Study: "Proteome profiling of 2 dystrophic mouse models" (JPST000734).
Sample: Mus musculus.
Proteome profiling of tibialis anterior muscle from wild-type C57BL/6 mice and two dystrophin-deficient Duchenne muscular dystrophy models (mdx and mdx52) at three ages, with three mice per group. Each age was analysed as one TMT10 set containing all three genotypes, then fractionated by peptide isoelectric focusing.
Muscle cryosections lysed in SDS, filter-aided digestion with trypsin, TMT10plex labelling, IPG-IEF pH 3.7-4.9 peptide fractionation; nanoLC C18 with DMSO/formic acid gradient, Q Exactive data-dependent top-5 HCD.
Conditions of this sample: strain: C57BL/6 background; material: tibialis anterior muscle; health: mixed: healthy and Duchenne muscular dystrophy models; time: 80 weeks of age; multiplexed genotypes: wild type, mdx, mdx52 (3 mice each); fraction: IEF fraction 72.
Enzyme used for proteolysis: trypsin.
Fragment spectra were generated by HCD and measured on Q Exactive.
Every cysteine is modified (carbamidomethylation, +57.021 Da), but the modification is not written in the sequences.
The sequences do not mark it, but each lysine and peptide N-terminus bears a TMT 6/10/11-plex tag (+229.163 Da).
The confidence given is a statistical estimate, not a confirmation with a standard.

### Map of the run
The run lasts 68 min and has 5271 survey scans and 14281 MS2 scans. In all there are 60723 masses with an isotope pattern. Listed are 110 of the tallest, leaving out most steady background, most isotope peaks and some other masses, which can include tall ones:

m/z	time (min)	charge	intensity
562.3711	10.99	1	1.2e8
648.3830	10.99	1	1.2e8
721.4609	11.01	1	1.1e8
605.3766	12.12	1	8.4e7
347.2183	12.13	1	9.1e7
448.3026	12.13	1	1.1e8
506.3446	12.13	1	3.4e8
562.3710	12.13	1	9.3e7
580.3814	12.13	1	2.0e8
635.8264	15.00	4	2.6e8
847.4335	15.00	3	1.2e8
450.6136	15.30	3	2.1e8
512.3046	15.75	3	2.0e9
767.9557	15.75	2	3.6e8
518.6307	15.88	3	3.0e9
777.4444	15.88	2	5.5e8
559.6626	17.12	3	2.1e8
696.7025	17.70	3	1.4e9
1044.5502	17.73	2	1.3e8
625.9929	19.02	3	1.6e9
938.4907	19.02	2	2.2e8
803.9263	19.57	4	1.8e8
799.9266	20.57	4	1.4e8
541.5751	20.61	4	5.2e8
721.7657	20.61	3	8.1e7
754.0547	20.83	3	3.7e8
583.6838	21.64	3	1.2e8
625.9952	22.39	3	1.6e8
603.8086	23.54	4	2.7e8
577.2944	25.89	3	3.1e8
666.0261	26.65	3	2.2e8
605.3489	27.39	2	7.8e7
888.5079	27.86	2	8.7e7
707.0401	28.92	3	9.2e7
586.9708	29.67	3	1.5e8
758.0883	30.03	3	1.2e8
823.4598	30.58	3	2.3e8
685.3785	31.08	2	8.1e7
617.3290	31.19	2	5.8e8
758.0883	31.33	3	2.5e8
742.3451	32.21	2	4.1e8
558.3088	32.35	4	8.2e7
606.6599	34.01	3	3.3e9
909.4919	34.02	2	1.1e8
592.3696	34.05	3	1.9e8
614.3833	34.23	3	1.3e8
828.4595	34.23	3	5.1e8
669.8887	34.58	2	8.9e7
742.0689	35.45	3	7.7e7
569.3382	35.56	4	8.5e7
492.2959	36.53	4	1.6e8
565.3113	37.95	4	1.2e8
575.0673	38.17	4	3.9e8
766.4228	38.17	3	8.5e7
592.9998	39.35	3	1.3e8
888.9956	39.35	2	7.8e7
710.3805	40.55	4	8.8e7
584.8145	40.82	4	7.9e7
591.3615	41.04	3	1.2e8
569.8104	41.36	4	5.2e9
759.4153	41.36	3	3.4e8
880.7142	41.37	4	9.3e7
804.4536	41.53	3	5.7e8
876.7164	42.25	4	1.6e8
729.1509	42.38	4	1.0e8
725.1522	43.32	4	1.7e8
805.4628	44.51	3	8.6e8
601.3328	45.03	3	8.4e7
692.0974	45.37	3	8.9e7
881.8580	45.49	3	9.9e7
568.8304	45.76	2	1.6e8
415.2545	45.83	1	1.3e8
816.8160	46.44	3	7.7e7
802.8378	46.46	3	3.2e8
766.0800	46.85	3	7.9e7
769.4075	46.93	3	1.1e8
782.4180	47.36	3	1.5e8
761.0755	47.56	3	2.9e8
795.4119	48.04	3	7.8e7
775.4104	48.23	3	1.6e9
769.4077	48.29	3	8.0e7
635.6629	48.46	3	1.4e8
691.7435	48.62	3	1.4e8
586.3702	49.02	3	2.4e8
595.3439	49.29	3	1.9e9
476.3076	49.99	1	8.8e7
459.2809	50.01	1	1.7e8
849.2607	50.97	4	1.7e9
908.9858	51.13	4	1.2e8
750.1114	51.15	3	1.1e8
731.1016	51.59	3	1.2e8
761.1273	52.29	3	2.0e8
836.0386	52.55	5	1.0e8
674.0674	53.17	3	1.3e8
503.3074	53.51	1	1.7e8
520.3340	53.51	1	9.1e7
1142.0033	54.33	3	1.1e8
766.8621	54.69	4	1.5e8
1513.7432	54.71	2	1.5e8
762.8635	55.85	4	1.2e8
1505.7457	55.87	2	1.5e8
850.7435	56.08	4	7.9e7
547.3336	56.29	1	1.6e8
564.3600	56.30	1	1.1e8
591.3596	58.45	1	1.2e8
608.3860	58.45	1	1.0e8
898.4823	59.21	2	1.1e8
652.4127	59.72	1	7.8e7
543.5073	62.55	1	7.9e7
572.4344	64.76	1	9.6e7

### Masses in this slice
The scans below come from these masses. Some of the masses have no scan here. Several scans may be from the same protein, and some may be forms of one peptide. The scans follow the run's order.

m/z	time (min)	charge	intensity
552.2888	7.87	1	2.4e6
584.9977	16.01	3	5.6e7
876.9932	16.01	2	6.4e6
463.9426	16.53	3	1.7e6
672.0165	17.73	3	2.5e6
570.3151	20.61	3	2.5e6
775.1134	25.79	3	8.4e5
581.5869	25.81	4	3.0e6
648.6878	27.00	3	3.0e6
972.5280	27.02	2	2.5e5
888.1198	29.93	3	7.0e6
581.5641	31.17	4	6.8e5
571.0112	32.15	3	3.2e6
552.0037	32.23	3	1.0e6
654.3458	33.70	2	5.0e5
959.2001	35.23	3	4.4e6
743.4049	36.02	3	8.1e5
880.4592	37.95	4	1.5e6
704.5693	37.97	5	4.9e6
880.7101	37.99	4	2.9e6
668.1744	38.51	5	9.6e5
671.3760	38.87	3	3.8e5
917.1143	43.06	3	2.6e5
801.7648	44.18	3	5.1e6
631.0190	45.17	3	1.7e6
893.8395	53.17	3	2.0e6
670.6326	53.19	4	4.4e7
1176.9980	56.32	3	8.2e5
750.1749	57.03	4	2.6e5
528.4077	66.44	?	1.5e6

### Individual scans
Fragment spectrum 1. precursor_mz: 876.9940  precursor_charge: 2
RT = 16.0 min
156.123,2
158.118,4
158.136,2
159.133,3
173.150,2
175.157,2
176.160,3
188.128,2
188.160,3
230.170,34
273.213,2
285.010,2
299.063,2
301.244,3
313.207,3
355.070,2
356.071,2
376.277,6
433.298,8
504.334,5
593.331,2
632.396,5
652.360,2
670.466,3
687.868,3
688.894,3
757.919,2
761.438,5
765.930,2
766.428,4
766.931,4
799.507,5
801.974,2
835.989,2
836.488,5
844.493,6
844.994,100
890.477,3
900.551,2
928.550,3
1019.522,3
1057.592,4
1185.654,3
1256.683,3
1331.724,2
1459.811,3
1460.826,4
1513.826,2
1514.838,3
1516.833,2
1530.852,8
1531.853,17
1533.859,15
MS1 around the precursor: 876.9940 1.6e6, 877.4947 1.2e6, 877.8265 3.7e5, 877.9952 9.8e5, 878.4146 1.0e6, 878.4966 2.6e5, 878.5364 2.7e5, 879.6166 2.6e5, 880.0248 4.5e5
Peptide: M[+15.9949]KEEEQAGK
Chance of being right: 0.90
Protein: RWD domain-containing protein 1 (Rwdd1, Q9CQK7)
What each peak is: 844.99 [prec-CH4SO++] | 230.17 [tag ion] | 433.30 [y2+] | 376.28 [y1+] | 761.44 [y5+] | 632.40 [y4+] | 799.51 [b3-CH4SO+] | 504.33 [y3+] | 1057.59 [b5-CH4SO+] | 890.48 [y6+] | 1256.68 [b7-CH4SO+] | 928.55 [b4-CH4SO+] | 670.47 [b2-CH4SO+] | 1185.65 [b6-CH4SO+] | 688.89 [y8++] | 1019.52 [y7+]

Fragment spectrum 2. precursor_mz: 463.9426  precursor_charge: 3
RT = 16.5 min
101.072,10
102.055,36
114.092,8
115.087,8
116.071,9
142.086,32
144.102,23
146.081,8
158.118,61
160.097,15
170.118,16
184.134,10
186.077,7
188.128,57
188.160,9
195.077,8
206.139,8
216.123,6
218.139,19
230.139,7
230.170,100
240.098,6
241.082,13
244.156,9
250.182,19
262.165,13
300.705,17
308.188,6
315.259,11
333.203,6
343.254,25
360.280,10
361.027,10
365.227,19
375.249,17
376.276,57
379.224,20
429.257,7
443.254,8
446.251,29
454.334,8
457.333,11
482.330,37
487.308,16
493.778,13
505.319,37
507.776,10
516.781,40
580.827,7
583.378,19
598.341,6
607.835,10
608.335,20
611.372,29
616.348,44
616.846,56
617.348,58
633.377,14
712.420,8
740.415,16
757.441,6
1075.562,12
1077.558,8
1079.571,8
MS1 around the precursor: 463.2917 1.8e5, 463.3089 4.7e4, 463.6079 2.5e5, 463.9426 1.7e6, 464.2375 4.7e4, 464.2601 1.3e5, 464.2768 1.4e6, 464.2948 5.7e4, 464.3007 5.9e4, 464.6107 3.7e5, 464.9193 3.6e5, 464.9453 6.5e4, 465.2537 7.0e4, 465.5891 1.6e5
Peptide: no reliable match

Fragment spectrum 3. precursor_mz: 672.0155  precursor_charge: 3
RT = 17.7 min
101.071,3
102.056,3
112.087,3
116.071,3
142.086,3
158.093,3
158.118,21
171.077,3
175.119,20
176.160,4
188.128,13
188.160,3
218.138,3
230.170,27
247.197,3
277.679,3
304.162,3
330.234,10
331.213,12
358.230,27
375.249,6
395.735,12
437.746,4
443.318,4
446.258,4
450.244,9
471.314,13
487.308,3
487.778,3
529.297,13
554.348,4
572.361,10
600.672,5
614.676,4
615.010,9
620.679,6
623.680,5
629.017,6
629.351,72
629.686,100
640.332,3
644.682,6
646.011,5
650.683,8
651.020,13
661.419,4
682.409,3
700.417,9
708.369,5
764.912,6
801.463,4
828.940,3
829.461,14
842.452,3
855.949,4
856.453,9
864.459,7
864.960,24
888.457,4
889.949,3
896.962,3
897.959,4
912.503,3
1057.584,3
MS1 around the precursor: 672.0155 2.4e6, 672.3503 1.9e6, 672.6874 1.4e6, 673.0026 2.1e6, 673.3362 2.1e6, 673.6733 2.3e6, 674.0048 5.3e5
Peptide: QLTQEM[+15.9949]M[+15.9949]TEKER
Chance of being right: 0.99
Protein: a variant or close relative of Kinectin (Ktn1, Q61595)
What each peak is: 230.17 [tag ion] | 358.23 [b1+] | 175.12 [y1+] | 829.46 [b5+] | 471.31 [b2+] | 651.02 [prec-CH4SO+++ isotope] | 395.74 [y4++] | 331.21 [y3++] | 330.23 [a1+] | 572.36 [b3+] | 700.42 [b4+] | 650.68 [prec-CH4SO+++] | 554.35 [b3-H2O+] | 855.95 [b10++] | 446.26 [y5++] | 661.42 [y3+] | 801.46 [a5+] | 443.32 [a2+] | 437.75 [y5-NH3++] | 158.09 [y1-NH3+] | 112.09 [imm R-NH3] | 102.06 [imm E] | 912.50 [b6-CH4SO+] | 682.41 [b4-H2O+] | 101.07 [imm Q] | 304.16 [y2+]

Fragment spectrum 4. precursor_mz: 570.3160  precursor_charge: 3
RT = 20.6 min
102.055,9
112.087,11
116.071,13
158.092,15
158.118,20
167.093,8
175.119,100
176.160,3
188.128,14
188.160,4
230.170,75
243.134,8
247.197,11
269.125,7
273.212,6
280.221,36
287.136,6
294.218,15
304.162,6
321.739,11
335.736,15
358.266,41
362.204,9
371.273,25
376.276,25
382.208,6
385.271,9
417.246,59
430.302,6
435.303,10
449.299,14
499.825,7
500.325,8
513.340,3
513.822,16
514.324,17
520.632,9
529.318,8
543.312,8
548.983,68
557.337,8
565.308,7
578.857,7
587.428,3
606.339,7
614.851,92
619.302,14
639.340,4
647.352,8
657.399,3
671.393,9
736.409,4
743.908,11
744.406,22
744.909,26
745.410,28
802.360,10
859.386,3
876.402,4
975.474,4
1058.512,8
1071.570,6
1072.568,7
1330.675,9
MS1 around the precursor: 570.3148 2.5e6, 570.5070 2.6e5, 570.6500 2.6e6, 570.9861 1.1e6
Peptide: KM[+15.9949]VQESDLER
Chance of being right: 0.99
Protein: Alpha-1,3/1,6-mannosyltransferase ALG2 (Alg2, Q9DBE8)
What each peak is: 175.12 [y1+] | 230.17 [tag ion] | 548.98 [prec-CH4SO+++] | 417.25 [y3+] | 158.09 [y1-NH3+] | 294.22 [b1++] | 619.30 [y5+] | 112.09 [imm R-NH3] | 102.06 [imm E] | 1058.51 [y9-CH4SO+] | 304.16 [y2+] | 287.14 [y2-NH3+] | 975.47 [y8+] | 876.40 [y7+] | 587.43 [b1+] | 859.39 [y7-NH3+]

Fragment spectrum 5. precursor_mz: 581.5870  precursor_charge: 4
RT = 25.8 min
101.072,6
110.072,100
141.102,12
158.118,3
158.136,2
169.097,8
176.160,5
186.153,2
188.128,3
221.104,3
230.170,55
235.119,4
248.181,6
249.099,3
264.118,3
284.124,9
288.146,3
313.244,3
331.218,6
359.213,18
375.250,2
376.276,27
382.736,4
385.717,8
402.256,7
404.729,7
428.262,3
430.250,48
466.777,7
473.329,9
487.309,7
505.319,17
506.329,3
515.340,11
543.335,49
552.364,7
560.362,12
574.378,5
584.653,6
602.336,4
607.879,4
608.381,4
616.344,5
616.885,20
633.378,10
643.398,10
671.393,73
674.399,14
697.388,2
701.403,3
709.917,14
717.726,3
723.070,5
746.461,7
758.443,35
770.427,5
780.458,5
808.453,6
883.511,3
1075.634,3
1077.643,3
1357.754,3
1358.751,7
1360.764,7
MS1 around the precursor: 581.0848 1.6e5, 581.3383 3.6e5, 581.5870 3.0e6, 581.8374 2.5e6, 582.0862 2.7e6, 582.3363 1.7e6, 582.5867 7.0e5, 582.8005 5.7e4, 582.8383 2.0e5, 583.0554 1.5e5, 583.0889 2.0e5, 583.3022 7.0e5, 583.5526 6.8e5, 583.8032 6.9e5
Peptide: EAIQHPADEKLQEK
Chance of being right: 0.99
Protein: CYFIP-related Rac1 interactor B (Cyrib, Q921M7)
What each peak is: 110.07 [imm H] | 671.39 [b4+] | 230.17 [tag ion] | 543.34 [b3+] | 430.25 [b2+] | 758.44 [y9++] | 376.28 [y1+] | 616.89 [y6++] | 359.21 [b1+] | 505.32 [y2+] | 709.92 [y8++] | 674.40 [y7++] | 141.10 [internal PA-CO] | 515.34 [a3+] | 633.38 [y3+] | 643.40 [a4+] | 284.12 [internal PAD] | 169.10 [internal PA] | 746.46 [y4+] | 552.36 [y5++] | 402.26 [a2+] | 487.31 [y2-H2O+] | 404.73 [b5++] | 808.45 [b5+] | 101.07 [imm Q] | 331.22 [a1+] | 770.43 [internal PADEK] | 780.46 [a5+] | 616.34 [y3-NH3+] | 608.38 [y6-H2O++ isotope] | 607.88 [y6-H2O++] | 602.34 [internal DEK] | 235.12 [internal HP] | 883.51 [internal PADEKL] | 701.40 [y8-NH3++]

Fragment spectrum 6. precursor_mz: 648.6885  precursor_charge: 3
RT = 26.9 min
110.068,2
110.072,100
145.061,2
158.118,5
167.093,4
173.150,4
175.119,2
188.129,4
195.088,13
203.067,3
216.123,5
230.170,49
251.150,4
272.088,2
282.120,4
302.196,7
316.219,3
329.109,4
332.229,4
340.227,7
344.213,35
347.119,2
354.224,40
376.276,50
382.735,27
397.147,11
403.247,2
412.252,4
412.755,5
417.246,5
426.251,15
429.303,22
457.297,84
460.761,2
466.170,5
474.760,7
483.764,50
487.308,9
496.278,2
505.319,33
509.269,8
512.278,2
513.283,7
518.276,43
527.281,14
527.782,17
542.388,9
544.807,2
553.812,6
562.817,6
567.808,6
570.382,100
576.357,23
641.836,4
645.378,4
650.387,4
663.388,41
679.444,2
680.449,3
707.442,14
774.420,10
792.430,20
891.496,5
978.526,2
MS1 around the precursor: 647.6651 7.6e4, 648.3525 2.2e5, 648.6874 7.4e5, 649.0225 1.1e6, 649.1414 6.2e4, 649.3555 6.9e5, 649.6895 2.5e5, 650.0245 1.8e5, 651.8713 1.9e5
Peptide: NIIHGSDSVESAEK
Chance of being right: 0.99
Protein: Nucleoside diphosphate kinase B (Nme2, Q01768)
What each peak is: 570.38 [b3+] | 110.07 [imm H] | 457.30 [b2+] | 376.28 [y1+] | 483.76 [b7++] | 230.17 [tag ion] | 518.28 [b8-H2O++] | 663.39 [y4+] | 354.22 [b4++] | 344.21 [b1+] | 505.32 [y2+] | 382.74 [b5++] | 576.36 [y3+] | 429.30 [a2+] | 792.43 [y5+] | 527.78 [b8++ isotope] | 426.25 [b6++] | 527.28 [b8++] | 707.44 [b4+] | 195.09 [internal HG] | 397.15 [internal HGSD] | 774.42 [y5-H2O+] | 542.39 [a3+] | 487.31 [y2-H2O+] | 474.76 [b7-H2O++] | 567.81 [b9-H2O++] | 417.25 [b6-H2O++] | 891.50 [y6+] | 167.09 [internal HG-CO] | 645.38 [y4-H2O+] | 251.15 [internal IH] | 282.12 [internal HGS] | 316.22 [a1+] | 203.07 [internal SD] | 679.44 [a4+] | 347.12 [internal GSDS] | 978.53 [y7+] | 145.06 [internal GS]

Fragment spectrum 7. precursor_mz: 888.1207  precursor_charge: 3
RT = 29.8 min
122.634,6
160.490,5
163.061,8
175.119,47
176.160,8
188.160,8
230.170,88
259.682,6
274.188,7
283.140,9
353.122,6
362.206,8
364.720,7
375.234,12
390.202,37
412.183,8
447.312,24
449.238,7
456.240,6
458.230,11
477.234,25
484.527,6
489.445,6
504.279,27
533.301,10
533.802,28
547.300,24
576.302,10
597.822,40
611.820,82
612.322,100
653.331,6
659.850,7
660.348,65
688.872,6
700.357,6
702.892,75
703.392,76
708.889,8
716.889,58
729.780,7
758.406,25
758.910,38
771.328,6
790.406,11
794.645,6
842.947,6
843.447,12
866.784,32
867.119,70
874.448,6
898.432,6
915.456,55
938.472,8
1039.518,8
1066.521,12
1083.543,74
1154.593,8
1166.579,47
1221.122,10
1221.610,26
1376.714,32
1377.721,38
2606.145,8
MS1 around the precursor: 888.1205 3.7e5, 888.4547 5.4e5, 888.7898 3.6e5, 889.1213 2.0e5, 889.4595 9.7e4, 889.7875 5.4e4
Peptide: CSVCKEPIM[+15.9949]PAPGQEETVR
Chance of being right: 0.99
Protein: Lipoma-preferred partner homolog (Lpp, Q8BFW7)
What each peak is: 612.32 [b6++ isotope] | 230.17 [tag ion] | 611.82 [b6++] | 1083.54 [y10+] | 867.12 [prec-CH4SO+++ isotope] | 660.35 [b7++] | 716.89 [b8++] | 915.46 [y8+] | 175.12 [y1+] | 1166.58 [y11-CH4SO+] | 1377.72 [y13-CH4SO+ isotope] | 390.20 [b1+] | 866.78 [prec-CH4SO+++] | 1376.71 [y13-CH4SO+] | 504.28 [y4+] | 477.23 [b2+] | 547.30 [b5++] | 375.23 [y3+] | 1066.52 [y10-NH3+] | 790.41 [b9++] | 458.23 [y8++] | 576.30 [b3+] | 283.14 [internal PGQ] | 362.21 [a1+] | 412.18 [internal PGQE] | 274.19 [y2+] | 449.24 [a2+] | 898.43 [y8-NH3+] | 874.45 [b11++]

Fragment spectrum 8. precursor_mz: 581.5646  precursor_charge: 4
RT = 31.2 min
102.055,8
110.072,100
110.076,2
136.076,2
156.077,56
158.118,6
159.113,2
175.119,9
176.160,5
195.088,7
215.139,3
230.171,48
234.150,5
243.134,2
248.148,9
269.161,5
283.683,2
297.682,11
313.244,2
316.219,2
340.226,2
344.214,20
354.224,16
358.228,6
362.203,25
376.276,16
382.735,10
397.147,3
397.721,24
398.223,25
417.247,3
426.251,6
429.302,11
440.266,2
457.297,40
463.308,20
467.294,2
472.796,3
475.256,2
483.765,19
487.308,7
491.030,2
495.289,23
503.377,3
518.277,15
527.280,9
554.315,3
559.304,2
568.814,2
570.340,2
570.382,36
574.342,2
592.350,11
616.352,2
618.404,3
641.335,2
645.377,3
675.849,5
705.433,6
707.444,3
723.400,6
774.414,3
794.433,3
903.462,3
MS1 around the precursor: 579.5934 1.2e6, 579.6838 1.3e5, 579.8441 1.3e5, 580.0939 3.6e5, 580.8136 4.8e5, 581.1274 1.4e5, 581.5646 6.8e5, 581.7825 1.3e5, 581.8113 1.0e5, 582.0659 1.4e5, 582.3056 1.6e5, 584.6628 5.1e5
Compared with scan 6, this peptide measures about 379.19 Da heavier. Shared peaks include scan 6's b2+, b3+, b4+, b4++, b5++, b6++, b7++ and b8++.
Peptide: NIIHGSDSVESAEKEIH
Chance of being right: 0.99
Protein: Nucleoside diphosphate kinase B (Nme2, Q01768)
What each peak is: 110.07 [imm H] | 156.08 [y1+] | 230.17 [tag ion] | 457.30 [b2+] | 570.38 [b3+] | 344.21 [b1+] | 483.77 [b7++] | 354.22 [b4++] | 518.28 [b8-H2O++] | 429.30 [a2+] | 382.74 [b5++] | 527.28 [b8++] | 102.06 [imm E] | 487.31 [internal EK] | 195.09 [internal HG] | 426.25 [b6++] | 675.85 [b11-H2O++] | 269.16 [y2+] | 707.44 [b4+] | 417.25 [b6-H2O++] | 397.15 [internal HGSD] | 215.14 [internal EI-CO] | 645.38 [internal SAEK] | 316.22 [a1+] | 475.26 [b7-NH3++] | 641.34 [b10++] | 243.13 [internal EI] | 616.35 [internal EKE]

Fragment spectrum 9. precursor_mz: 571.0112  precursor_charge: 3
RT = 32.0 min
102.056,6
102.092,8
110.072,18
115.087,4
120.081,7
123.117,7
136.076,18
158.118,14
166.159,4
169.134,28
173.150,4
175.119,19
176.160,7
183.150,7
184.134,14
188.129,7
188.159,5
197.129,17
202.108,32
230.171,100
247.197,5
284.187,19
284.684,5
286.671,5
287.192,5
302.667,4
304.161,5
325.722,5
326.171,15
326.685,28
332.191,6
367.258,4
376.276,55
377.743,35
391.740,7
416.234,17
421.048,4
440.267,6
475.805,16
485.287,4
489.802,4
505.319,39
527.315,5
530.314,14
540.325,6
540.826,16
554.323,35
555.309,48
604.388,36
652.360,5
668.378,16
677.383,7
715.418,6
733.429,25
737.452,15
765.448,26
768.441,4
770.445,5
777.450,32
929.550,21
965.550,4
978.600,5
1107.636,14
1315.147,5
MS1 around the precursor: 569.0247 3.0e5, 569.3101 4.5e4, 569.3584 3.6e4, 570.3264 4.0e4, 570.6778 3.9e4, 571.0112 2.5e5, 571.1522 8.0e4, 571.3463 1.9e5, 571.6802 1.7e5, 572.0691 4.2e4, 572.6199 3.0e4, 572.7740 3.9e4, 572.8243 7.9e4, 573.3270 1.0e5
Peptide: GERPLPVEVEK
Chance of being right: 0.99
Protein: Hepatoma-derived growth factor (Hdgf, P51859)
What each peak is: 230.17 [tag ion] | 376.28 [y1+] | 555.31 [b3-NH3+] | 505.32 [y2+] | 604.39 [y3+] | 554.32 [b8++] | 326.69 [b4-NH3++] | 169.13 [internal PV-CO] | 765.45 [b5-NH3+] | 733.43 [y4+] | 929.55 [y6+] | 416.23 [b2+] | 197.13 [internal PV] | 668.38 [b10++] | 326.17 [internal PVE] | 1107.64 [b8+] | 391.74 [b5++] | 102.06 [imm E] | 715.42 [y4-H2O+] | 440.27 [b6++] | 652.36 [b4-NH3+] | 978.60 [b7+] | 287.19 [b1+] | 286.67 [b3++] | 489.80 [b7++]

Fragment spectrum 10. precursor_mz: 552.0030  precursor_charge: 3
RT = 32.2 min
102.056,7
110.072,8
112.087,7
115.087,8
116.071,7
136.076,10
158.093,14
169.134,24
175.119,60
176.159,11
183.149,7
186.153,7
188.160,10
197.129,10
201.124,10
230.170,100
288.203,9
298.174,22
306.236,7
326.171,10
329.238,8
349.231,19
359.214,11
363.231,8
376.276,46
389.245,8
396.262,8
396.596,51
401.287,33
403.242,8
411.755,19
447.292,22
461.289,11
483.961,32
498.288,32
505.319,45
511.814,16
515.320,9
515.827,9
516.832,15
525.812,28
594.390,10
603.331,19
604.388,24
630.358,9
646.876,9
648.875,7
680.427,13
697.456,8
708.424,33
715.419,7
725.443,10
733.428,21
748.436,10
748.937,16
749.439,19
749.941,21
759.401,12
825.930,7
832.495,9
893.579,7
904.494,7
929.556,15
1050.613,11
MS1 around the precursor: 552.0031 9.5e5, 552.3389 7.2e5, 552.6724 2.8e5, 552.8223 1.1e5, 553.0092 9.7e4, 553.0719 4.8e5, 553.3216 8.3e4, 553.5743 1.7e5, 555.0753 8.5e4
Compared with scan 9, the neutral mass is about 57.02 Da lighter. Shared peaks include scan 9's y1+, y2+, y3+, y4+ and y6+. Moved by the same mass, divided by the ion's charge: that scan's b2+ to 359.21 (b1+ here), b5++ to 363.23 (b4++ here), b6++ to 411.76 (b5++ here), b7++ to 461.29 (b6++ here), b8+ to 1050.61 (b7+ here).
Peptide: ERPLPVEVEK
Chance of being right: 0.99
Protein: Hepatoma-derived growth factor (Hdgf, P51859)
What each peak is: 230.17 [tag ion] | 376.28 [y1+] | 505.32 [y2+] | 708.42 [b4-NH3+] | 498.29 [b2-NH3+] | 525.81 [b7++] | 604.39 [y3+] | 298.17 [b3-NH3++] | 733.43 [y4+] | 411.76 [b5++] | 929.56 [y6+] | 1050.61 [b7+] | 461.29 [b6++] | 359.21 [b1+] | 326.17 [internal PVE] | 725.44 [b4+] | 832.50 [y5+] | 515.32 [b2+] | 403.24 [b5-NH3++] | 363.23 [b4++] | 697.46 [a4+] | 102.06 [imm E] | 112.09 [imm R-NH3] | 715.42 [y4-H2O+]

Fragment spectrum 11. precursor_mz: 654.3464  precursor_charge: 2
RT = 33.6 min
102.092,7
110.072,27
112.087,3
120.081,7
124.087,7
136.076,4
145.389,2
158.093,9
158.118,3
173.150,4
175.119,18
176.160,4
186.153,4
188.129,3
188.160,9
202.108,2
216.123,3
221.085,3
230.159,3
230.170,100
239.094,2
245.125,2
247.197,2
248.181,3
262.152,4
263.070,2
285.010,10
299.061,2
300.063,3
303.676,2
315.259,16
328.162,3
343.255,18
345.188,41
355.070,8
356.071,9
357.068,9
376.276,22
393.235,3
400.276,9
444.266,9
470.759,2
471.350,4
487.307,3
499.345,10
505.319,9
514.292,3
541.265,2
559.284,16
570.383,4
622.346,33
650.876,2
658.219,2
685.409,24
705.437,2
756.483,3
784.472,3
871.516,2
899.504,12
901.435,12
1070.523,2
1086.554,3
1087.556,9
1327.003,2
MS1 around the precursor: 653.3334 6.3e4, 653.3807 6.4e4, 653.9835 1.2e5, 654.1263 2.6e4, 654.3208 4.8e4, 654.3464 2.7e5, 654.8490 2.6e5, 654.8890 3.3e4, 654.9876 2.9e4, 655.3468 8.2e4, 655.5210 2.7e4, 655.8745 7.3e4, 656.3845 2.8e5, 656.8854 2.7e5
Peptide: IGVADVDM[+15.9949]SR
Chance of being right: 0.99
Protein: SPRY domain-containing protein 4 (Spryd4, Q91WK1)
What each peak is: 230.17 [tag ion] | 345.19 [y3-CH4SO+] | 622.35 [prec-CH4SO++] | 685.41 [b5+] | 343.26 [b1+] | 175.12 [y1+] | 315.26 [a1+] | 559.28 [y5-CH4SO+] | 901.44 [y9-CH4SO+] | 899.50 [b7+] | 499.35 [b3+] | 400.28 [b2+] | 158.09 [y1-NH3+] | 570.38 [b4+] | 262.15 [y2+] | 471.35 [a3+] | 756.48 [a6+] | 112.09 [imm R-NH3] | 784.47 [b6+] | 871.52 [a7+] | 245.13 [y2-NH3+]

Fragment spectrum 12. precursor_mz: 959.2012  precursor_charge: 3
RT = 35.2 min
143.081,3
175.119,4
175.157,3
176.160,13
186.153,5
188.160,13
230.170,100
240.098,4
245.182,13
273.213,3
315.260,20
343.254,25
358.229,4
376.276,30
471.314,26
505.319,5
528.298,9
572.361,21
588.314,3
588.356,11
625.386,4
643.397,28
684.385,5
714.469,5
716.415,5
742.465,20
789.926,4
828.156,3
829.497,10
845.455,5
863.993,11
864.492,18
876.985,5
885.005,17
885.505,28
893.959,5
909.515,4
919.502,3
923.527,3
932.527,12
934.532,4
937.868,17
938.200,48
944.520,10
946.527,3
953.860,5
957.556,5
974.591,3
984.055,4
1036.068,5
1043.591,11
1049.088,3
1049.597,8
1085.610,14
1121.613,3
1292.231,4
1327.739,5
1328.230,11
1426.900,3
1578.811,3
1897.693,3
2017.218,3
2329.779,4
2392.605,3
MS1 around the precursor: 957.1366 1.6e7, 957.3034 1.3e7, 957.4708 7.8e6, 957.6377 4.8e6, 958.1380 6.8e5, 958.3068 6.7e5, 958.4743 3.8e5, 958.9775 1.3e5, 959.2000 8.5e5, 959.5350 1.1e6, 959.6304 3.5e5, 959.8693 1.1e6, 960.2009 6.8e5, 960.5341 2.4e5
Peptide: LQTAVSQQPNKDVVEQM[+15.9949]EK
Chance of being right: 0.99
Protein: Kinectin (Ktn1, Q61595)
What each peak is: 230.17 [tag ion] | 938.20 [prec-CH4SO+++ isotope] | 376.28 [y1+] | 885.51 [b12++ isotope] | 643.40 [b4+] | 471.31 [b2+] | 343.25 [b1+] | 572.36 [b3+] | 742.47 [b5+] | 315.26 [a1+] | 885.01 [b12++] | 937.87 [prec-CH4SO+++] | 1085.61 [b8+] | 588.36 [y3-CH4SO+] | 1043.59 [y7-CH4SO+] | 829.50 [b6+] | 944.52 [y6-CH4SO+] | 845.46 [y5-CH4SO+] | 505.32 [y2+] | 684.39 [internal PNKD] | 957.56 [b7+] | 714.47 [a5+] | 716.42 [y4-CH4SO+] | 934.53 [b13++] | 625.39 [b4-H2O+]

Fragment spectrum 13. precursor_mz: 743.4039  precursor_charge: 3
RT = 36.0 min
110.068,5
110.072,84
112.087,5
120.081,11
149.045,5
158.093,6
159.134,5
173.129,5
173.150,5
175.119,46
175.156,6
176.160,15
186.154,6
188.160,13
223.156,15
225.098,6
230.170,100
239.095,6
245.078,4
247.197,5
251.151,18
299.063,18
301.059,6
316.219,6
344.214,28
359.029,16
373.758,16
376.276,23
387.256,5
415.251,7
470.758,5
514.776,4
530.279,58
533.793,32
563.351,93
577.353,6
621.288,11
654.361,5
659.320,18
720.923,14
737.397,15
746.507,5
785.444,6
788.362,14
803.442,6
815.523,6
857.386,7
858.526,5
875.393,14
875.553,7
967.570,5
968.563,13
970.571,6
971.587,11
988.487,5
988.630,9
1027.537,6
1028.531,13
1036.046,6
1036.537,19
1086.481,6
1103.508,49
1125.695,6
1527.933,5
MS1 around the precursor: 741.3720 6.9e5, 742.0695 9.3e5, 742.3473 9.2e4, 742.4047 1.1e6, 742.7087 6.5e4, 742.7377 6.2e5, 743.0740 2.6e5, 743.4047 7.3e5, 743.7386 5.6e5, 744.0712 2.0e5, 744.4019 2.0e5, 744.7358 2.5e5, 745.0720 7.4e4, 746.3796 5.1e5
Peptide: NADEESLDHLETLKR
Chance of being right: 0.75
What each peak is: 230.17 [tag ion] | 563.35 [y7++] | 110.07 [imm H] | 530.28 [b3+] | 1103.51 [b8+] | 175.12 [y1+] | 344.21 [b1+] | 659.32 [b4+] | 251.15 [internal HL] | 373.76 [y4++] | 223.16 [internal HL-CO] | 737.40 [prec-H2O+++] | 788.36 [b5+] | 875.39 [b6+] | 720.92 [y10++] | 988.63 [y6+] | 415.25 [b2+] | 857.39 [b6-H2O+] | 875.55 [y5+] | 1125.70 [y7+] | 785.44 [y11++] | 316.22 [a1+] | 1086.48 [b8-NH3+] | 158.09 [y1-NH3+] | 1027.54 [b14++] | 387.26 [a2+] | 746.51 [y4+] | 112.09 [imm R-NH3] | 858.53 [y5-NH3+] | 988.49 [b7+] | 245.08 [internal DE]

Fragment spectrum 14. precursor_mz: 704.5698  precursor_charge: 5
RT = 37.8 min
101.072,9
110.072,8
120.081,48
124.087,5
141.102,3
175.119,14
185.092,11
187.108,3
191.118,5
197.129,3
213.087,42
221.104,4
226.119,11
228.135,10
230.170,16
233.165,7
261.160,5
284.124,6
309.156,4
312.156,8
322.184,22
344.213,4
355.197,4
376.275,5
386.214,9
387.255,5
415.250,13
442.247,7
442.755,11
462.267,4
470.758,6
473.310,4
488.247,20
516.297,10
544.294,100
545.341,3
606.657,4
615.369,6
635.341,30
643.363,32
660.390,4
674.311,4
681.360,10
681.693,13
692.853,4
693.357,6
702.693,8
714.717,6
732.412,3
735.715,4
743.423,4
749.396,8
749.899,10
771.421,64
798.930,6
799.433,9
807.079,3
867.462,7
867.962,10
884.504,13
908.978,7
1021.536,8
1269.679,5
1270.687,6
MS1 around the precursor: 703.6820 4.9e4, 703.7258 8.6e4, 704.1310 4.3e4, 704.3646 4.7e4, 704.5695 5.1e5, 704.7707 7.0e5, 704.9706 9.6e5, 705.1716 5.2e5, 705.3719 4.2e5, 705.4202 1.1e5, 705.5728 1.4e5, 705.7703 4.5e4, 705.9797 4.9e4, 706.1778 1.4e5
Peptide: GGAEVQIFAPDVPQM[+15.9949]HVIDHTKGEPSER
Chance of being right: 0.99
Protein: Glutamine amidotransferase-like class 1 domain-containing protein 3, mitochondrial (Gatd3, Q9D172)
What each peak is: 544.29 [b4+] | 771.42 [b6+] | 120.08 [imm F] | 213.09 [internal PD] | 643.36 [b5+] | 635.34 [y9++] | 488.25 [y4+] | 230.17 [tag ion] | 175.12 [y1+] | 415.25 [b3+] | 884.50 [b7+] | 185.09 [internal PS] | 226.12 [internal PQ] | 516.30 [a4+] | 749.90 [y11++ isotope] | 228.14 [internal VQ] | 867.96 [y13++ isotope] | 101.07 [imm Q] | 799.43 [y12++ isotope] | 749.40 [y11++] | 702.69 [y16+++] | 312.16 [internal PDV] | 110.07 [imm H] | 867.46 [y13++] | 233.17 [internal IF-CO] | 693.36 [y10++ isotope] | 284.12 [internal APD] | 798.93 [y12++] | 1270.69 [y9+ isotope] | 615.37 [a5+] | 261.16 [internal IF] | 1269.68 [y9+] | 387.26 [a3+] | 692.85 [y10++] | 735.72 [y17+++] | 344.21 [b2+] | 743.42 [a6+] | 674.31 [y6+] | 197.13 [internal VP]

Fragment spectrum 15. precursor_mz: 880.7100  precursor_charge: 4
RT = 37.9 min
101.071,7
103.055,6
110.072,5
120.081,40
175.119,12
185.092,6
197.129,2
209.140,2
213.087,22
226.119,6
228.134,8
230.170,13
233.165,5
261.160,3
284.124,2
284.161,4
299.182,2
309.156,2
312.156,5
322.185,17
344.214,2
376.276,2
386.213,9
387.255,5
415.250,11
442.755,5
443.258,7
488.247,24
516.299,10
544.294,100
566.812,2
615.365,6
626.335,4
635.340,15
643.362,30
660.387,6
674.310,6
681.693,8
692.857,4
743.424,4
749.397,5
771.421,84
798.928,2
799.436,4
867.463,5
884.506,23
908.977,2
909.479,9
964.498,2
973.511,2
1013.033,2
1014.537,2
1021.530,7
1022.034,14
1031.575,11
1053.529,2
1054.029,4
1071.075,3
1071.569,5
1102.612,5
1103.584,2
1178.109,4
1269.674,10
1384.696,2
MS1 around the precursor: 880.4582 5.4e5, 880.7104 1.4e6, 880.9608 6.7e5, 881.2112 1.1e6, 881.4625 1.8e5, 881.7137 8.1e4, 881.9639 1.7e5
Peptide: GGAEVQIFAPDVPQM[+15.9949]HVIDHTKGEPSER at M+1
Chance of being right: 0.85
Competing matches: GGAEVQIFAPDVP[+15.9949]QMHVIDHTKGEPSER at M+1 [0.10]
Protein: Glutamine amidotransferase-like class 1 domain-containing protein 3, mitochondrial (Gatd3, Q9D172)
What each peak is for the leading candidate: 544.29 [b4+] | 771.42 [b6+] | 120.08 [imm F] | 643.36 [b5+] | 488.25 [y4+] | 884.51 [b7+] | 213.09 [internal PD] | 635.34 [y9++] | 1022.03 [y16-CH4SO++ isotope] | 230.17 [tag ion] | 175.12 [y1+] | 1031.58 [b8+] | 415.25 [b3+] | 516.30 [a4+] | 1269.67 [y9+] | 228.13 [internal VQ] | 101.07 [imm Q] | 1021.53 [y16-CH4SO++] | 226.12 [internal PQ] | 185.09 [internal PS] | 674.31 [y6+] | 615.37 [a5+] | 233.17 [internal IF-CO] | 867.46 [y13++] | 312.16 [internal PDV] | 387.26 [a3+] | 110.07 [imm H] | 1102.61 [b9+] | 749.40 [y11++] | 626.34 [y9-H2O++] | 799.44 [y12++ isotope] | 743.42 [a6+] | 692.86 [y10++] | 1054.03 [y16++ isotope] | 261.16 [internal IF] | 798.93 [y12++] | 284.12 [internal APD] | 1384.70 [y10+] | 197.13 [internal VP] | 344.21 [b2+] | 1053.53 [y16++] | 566.81 [y8++] | 1014.54 [b8-NH3+]

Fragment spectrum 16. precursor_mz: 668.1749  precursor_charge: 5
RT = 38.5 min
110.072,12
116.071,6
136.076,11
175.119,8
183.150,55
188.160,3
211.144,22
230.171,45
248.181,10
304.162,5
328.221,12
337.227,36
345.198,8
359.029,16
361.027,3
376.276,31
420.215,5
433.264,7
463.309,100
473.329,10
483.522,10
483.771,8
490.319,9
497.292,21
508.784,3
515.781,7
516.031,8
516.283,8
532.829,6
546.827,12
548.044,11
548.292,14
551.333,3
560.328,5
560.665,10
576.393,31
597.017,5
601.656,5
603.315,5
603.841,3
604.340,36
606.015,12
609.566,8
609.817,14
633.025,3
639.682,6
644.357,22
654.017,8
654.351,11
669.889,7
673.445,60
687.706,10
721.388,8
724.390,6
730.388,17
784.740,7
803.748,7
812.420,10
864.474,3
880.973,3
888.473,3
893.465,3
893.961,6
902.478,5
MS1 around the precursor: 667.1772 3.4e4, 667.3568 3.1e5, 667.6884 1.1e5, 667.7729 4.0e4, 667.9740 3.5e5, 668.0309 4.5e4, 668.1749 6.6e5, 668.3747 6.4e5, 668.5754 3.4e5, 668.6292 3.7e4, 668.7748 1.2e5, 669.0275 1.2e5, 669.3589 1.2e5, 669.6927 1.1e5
Peptide: DKYQVN[+0.9840]NKHDEEYTPLPLSK at M+1
Chance of being right: 0.70
Competing matches: DKYQVNN[+0.9840]KHDEEYTPLPLSK at M+1 [0.15]
Protein: Phospholipase A and acyltransferase 3 (Plaat3, Q8R3U1)
What each peak is for the leading candidate: 463.31 [y2+] | 673.45 [y4+] | 183.15 [internal PL-CO] | 230.17 [tag ion] | 604.34 [b6++] | 337.23 [y4++] | 376.28 [y1+] | 576.39 [y3+] | 211.14 [internal PL] | 644.36 [b10+++] | 497.29 [b4++] | 730.39 [b12+++] | 110.07 [imm H] | 546.83 [b5++] | 606.02 [b9+++] | 328.22 [y4-H2O++] | 136.08 [imm Y] | 560.67 [b8+++ isotope] | 345.20 [b1+] | 784.74 [b13+++] | 433.26 [b3++] | 724.39 [internal N[+0.9840]NKH] | 560.33 [b8+++] | 888.47 [b16+++]

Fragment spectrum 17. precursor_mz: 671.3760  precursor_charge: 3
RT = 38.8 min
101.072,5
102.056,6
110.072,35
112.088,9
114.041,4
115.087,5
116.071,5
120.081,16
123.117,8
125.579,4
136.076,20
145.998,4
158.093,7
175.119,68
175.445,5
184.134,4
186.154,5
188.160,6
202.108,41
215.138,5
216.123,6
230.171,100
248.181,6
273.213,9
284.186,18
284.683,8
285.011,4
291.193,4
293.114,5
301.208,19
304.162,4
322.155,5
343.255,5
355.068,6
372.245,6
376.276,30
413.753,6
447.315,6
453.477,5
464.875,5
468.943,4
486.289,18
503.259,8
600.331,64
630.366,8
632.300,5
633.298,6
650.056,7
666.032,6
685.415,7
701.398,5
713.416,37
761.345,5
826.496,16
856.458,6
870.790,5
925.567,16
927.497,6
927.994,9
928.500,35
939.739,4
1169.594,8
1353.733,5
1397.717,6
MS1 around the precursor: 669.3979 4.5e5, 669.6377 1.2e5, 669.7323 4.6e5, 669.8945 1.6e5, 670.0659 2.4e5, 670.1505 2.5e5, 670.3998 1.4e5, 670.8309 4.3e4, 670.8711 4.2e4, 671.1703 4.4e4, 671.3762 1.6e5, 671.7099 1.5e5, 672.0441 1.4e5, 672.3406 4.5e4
Peptide: AANNLIVLGREEAGAER
Chance of being right: 0.99
Protein: Protein unc-45 homolog B (Unc45b, Q8CGY6)
What each peak is: 230.17 [tag ion] | 175.12 [y1+] | 600.33 [b4+] | 713.42 [b5+] | 301.21 [b1+] | 486.29 [b3+] | 925.57 [b7+] | 826.50 [b6+] | 273.21 [a1+] | 112.09 [imm R-NH3] | 1169.59 [y11-NH3+] | 503.26 [y5+] | 158.09 [y1-NH3+] | 372.25 [b2+] | 102.06 [imm E] | 856.46 [y16++] | 632.30 [y6+] | 761.35 [y7+] | 304.16 [y2+]

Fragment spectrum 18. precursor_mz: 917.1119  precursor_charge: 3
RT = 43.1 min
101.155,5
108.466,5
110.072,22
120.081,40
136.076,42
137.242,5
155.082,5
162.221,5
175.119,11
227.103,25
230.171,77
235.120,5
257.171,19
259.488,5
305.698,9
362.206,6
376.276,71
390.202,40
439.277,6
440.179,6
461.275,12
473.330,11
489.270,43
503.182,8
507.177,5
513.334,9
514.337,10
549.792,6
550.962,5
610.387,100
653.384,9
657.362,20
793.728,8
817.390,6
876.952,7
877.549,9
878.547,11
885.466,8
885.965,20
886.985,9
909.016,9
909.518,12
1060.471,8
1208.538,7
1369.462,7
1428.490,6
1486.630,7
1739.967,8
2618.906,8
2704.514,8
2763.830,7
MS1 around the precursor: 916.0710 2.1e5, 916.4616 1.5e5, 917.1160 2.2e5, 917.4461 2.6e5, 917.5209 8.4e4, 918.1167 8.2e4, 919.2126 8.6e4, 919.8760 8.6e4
Peptide: CVPACGEGFYPEEM[+15.9949]PGLPHK
Chance of being right: 0.90
Protein: Proprotein convertase subtilisin/kexin type 6 (Pcsk6, F6XJP7)
What each peak is: 610.39 [y3+] | 230.17 [tag ion] | 376.28 [y1+] | 489.27 [b2+] | 136.08 [imm Y] | 390.20 [b1+] | 120.08 [imm F] | 227.10 [internal PE] | 110.07 [imm H] | 657.36 [b4+] | 257.17 [y2++] | 461.28 [a2+] | 305.70 [y3++] | 877.55 [y6+] | 513.33 [y2+] | 1060.47 [b8+] | 503.18 [internal PEEM[+15.9949]] | 439.28 [y6++] | 817.39 [b5+] | 362.21 [a1+] | 235.12 [internal PH] | 155.08 [internal PG]

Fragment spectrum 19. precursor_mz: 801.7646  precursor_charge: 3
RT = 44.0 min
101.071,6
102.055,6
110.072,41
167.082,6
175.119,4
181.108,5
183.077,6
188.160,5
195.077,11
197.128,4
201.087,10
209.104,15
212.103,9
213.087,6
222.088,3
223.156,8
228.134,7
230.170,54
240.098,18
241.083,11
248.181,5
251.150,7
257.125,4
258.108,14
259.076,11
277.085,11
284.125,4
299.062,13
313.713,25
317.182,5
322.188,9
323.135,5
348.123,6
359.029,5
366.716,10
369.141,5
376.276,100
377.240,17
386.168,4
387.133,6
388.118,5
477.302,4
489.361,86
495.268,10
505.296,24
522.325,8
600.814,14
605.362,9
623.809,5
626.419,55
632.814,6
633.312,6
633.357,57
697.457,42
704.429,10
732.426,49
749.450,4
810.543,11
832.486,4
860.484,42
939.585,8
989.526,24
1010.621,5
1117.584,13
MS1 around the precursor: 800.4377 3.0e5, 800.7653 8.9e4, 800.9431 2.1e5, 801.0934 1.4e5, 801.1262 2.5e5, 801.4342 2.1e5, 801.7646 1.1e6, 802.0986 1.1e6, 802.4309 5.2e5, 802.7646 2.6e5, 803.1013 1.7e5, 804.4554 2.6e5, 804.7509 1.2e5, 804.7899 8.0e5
Peptide: FQQVQEQM[+15.9949]EAEIAHLK
Chance of being right: 0.99
Protein: Kinectin (Ktn1, Q61595)
What each peak is: 376.28 [y1+] | 489.36 [y2+] | 633.36 [b3+] | 626.42 [y3+] | 230.17 [tag ion] | 732.43 [b4+] | 860.48 [b5+] | 697.46 [y4+] | 110.07 [imm H] | 313.71 [y3++] | 505.30 [b2+] | 989.53 [b6+] | 240.10 [internal QE-H2O] | 377.24 [b1+] | 209.10 [internal AH] | 258.11 [internal QE] | 1117.58 [b7+] | 810.54 [y5+] | 277.09 [internal M[+15.9949]E] | 259.08 [internal M[+15.9949]E-H2O] | 201.09 [internal EA] | 704.43 [a4+] | 322.19 [internal IAH] | 605.36 [a3+] | 223.16 [internal HL-CO] | 939.59 [y6+] | 251.15 [internal HL] | 228.13 [internal QV] | 348.12 [internal M[+15.9949]EA] | 101.07 [imm Q] | 102.06 [imm E] | 183.08 [internal EA-H2O] | 1010.62 [y7+] | 181.11 [internal AH-CO] | 832.49 [a5+] | 257.13 [internal QQ] | 386.17 [internal QEQ] | 477.30 [a2+]

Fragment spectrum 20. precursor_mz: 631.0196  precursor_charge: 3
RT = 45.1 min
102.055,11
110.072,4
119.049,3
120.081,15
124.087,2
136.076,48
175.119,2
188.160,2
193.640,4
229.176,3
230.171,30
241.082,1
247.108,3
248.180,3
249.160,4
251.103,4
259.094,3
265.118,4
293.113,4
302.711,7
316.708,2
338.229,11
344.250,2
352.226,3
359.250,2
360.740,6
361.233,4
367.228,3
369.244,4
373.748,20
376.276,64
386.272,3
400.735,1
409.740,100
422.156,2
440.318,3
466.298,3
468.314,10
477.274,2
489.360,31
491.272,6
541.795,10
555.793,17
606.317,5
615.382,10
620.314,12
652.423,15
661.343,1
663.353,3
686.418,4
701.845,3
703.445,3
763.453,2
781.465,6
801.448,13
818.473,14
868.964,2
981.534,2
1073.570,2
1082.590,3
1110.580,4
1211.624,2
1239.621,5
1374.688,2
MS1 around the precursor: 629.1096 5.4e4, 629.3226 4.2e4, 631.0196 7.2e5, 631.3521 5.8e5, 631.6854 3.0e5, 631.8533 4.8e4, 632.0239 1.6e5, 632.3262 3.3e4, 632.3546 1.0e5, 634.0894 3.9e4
Peptide: AFIEGSFEEYLK
Chance of being right: 0.45
Protein: OTU domain-containing protein 4 (Otud4, B2RRE7), if the peptide is right
What each peak is: 376.28 [y1+] | 136.08 [imm Y] | 489.36 [y2+] | 230.17 [tag ion] | 120.08 [imm F] | 652.42 [y3+] | 102.06 [imm E] | 781.47 [y4+] | 1239.62 [b9+] | 1110.58 [b8+] | 763.45 [y4-H2O+] | 422.16 [internal EEY] | 981.53 [b7+] | 359.25 [y1-NH3+]

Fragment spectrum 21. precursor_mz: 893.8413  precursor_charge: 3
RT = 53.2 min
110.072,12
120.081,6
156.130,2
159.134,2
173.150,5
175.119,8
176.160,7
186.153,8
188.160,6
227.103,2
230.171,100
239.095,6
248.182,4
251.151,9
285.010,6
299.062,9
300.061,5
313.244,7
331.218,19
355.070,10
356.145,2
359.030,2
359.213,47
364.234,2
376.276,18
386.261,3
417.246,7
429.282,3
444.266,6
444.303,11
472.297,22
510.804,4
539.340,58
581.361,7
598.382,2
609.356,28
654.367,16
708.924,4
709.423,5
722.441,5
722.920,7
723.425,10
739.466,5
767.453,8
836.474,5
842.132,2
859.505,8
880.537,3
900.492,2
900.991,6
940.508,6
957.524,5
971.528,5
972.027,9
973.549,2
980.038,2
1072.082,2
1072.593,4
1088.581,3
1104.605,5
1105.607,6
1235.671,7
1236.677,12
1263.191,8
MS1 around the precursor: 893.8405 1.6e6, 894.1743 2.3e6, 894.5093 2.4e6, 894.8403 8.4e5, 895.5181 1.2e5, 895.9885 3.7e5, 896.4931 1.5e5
Peptide: EIHLW[+31.9898]FKPEELIDYK
Chance of being right: 0.90
Protein: Nucleoside diphosphate kinase B (Nme2, Q01768)
What each peak is: 230.17 [tag ion] | 539.34 [y2+] | 359.21 [b1+] | 609.36 [b3+] | 472.30 [b2+] | 331.22 [a1+] | 376.28 [y1+] | 654.37 [y3+] | 110.07 [imm H] | 444.30 [a2+] | 723.43 [b7++ isotope] | 251.15 [internal IH] | 767.45 [y4+] | 581.36 [a3+] | 722.92 [b7++] | 1235.67 [y8+] | 120.08 [imm F] | 940.51 [b5+] | 722.44 [b4+] | 1104.61 [y13++] | 880.54 [y5+] | 356.15 [internal PEE] | 900.49 [b10++] | 364.23 [internal IHL] | 227.10 [internal PE]

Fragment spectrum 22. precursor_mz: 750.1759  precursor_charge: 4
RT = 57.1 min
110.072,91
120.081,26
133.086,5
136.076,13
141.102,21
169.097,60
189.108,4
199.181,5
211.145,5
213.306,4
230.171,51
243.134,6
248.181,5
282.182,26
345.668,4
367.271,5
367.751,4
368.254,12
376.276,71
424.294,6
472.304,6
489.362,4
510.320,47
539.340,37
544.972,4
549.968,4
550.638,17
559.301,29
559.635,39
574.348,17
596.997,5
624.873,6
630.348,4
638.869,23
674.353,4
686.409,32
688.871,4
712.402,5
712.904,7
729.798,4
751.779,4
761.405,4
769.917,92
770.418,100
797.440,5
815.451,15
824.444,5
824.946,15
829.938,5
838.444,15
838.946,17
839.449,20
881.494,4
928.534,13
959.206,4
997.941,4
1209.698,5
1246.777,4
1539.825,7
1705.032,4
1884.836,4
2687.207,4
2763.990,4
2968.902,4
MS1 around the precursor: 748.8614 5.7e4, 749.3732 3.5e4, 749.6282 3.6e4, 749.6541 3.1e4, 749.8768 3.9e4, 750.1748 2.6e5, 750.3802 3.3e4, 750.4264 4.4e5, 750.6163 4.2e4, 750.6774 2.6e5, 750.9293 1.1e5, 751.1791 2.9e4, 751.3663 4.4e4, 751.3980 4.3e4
Peptide: FKIGDQEFDHLPALLEFYK
Chance of being right: 0.99
Protein: Crk-like protein (Crkl, P47941)
What each peak is: 770.42 [b9++ isotope] | 769.92 [b9++] | 110.07 [imm H] | 376.28 [y1+] | 169.10 [internal PA] | 230.17 [tag ion] | 510.32 [b5++] | 559.64 [b10+++ isotope] | 539.34 [y2+] | 686.41 [y3+] | 559.30 [b10+++] | 120.08 [imm F] | 282.18 [internal LPA] | 638.87 [b7++] | 141.10 [internal PA-CO] | 839.45 [b10++ 2nd isotope] | 838.95 [b10++ isotope] | 574.35 [b6++] | 838.44 [b10++] | 815.45 [y4+] | 136.08 [imm Y] | 928.53 [y5+] | 712.90 [b8++ isotope] | 424.29 [b3++] | 243.13 [internal LE] | 1209.70 [y8+] | 211.15 [internal LP] | 797.44 [y4-H2O+] | 712.40 [b8++] | 829.94 [b10-NH3++] | 597.00 [b11+++] | 367.75 [b2++] | 761.41 [b9-NH3++]

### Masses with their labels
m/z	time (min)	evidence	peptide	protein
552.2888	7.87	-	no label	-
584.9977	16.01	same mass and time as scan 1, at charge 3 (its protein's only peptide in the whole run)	M[+15.9949]KEEEQAGK	Rwdd1 (rests on one peptide)
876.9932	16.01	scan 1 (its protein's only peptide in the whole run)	M[+15.9949]KEEEQAGK	Rwdd1 (rests on one peptide)
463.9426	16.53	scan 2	no label	-
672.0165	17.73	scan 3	QLTQEM[+15.9949]M[+15.9949]TEKER	a variant or close relative of Ktn1
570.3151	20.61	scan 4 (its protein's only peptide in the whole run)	KM[+15.9949]VQESDLER	Alg2 (rests on one peptide)
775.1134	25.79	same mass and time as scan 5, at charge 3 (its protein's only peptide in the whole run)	EAIQHPADEKLQEK	Cyrib (rests on one peptide)
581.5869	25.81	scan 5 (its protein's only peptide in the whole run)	EAIQHPADEKLQEK	Cyrib (rests on one peptide)
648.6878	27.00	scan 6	NIIHGSDSVESAEK	Nme2
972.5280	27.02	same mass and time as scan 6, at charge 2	NIIHGSDSVESAEK	Nme2
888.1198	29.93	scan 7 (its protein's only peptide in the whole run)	CSVCKEPIM[+15.9949]PAPGQEETVR	Lpp (rests on one peptide)
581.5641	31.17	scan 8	NIIHGSDSVESAEKEIH	Nme2
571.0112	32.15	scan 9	GERPLPVEVEK	Hdgf
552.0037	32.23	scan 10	ERPLPVEVEK	Hdgf
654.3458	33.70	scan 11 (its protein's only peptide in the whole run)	IGVADVDM[+15.9949]SR	Spryd4 (rests on one peptide)
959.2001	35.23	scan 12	LQTAVSQQPNKDVVEQM[+15.9949]EK	Ktn1
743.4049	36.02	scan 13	NADEESLDHLETLKR (uncertain)	-
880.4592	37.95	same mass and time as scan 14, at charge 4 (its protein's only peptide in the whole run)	GGAEVQIFAPDVPQM[+15.9949]HVIDHTKGEPSER	Gatd3 (rests on one peptide)
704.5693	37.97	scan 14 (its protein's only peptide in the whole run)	GGAEVQIFAPDVPQM[+15.9949]HVIDHTKGEPSER	Gatd3 (rests on one peptide)
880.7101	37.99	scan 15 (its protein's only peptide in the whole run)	GGAEVQIFAPDVPQM[+15.9949]HVIDHTKGEPSER at M+1 (site uncertain)	Gatd3 (rests on one peptide)
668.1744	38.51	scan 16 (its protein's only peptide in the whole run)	DKYQVN[+0.9840]NKHDEEYTPLPLSK at M+1 (uncertain)	Plaat3 (rests on one peptide)
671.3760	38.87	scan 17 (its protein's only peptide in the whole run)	AANNLIVLGREEAGAER	Unc45b (rests on one peptide)
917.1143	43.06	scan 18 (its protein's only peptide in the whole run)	CVPACGEGFYPEEM[+15.9949]PGLPHK	Pcsk6 (rests on one peptide)
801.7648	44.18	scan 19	FQQVQEQM[+15.9949]EAEIAHLK	Ktn1
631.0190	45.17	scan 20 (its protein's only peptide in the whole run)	AFIEGSFEEYLK (only a guess)	Otud4, if the peptide is right (rests on one peptide)
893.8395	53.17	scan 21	EIHLW[+31.9898]FKPEELIDYK	Nme2
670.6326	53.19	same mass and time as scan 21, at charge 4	EIHLW[+31.9898]FKPEELIDYK	Nme2
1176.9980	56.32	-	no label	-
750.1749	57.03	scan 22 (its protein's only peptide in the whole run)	FKIGDQEFDHLPALLEFYK	Crkl (rests on one peptide)
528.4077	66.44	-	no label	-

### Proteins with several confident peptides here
- Scans 3, 12 and 19: 3 peptides of Kinectin (Ktn1, Q61595) or of its close relatives.
- Scans 6, 8 and 21: 3 peptides of Nucleoside diphosphate kinase B (Nme2, Q01768). These scans cover residues 115-143 of its 152 residues.
- Scans 9 and 10: 2 peptides of Hepatoma-derived growth factor (Hdgf, P51859). These scans cover residues 187-197 of its 237 residues.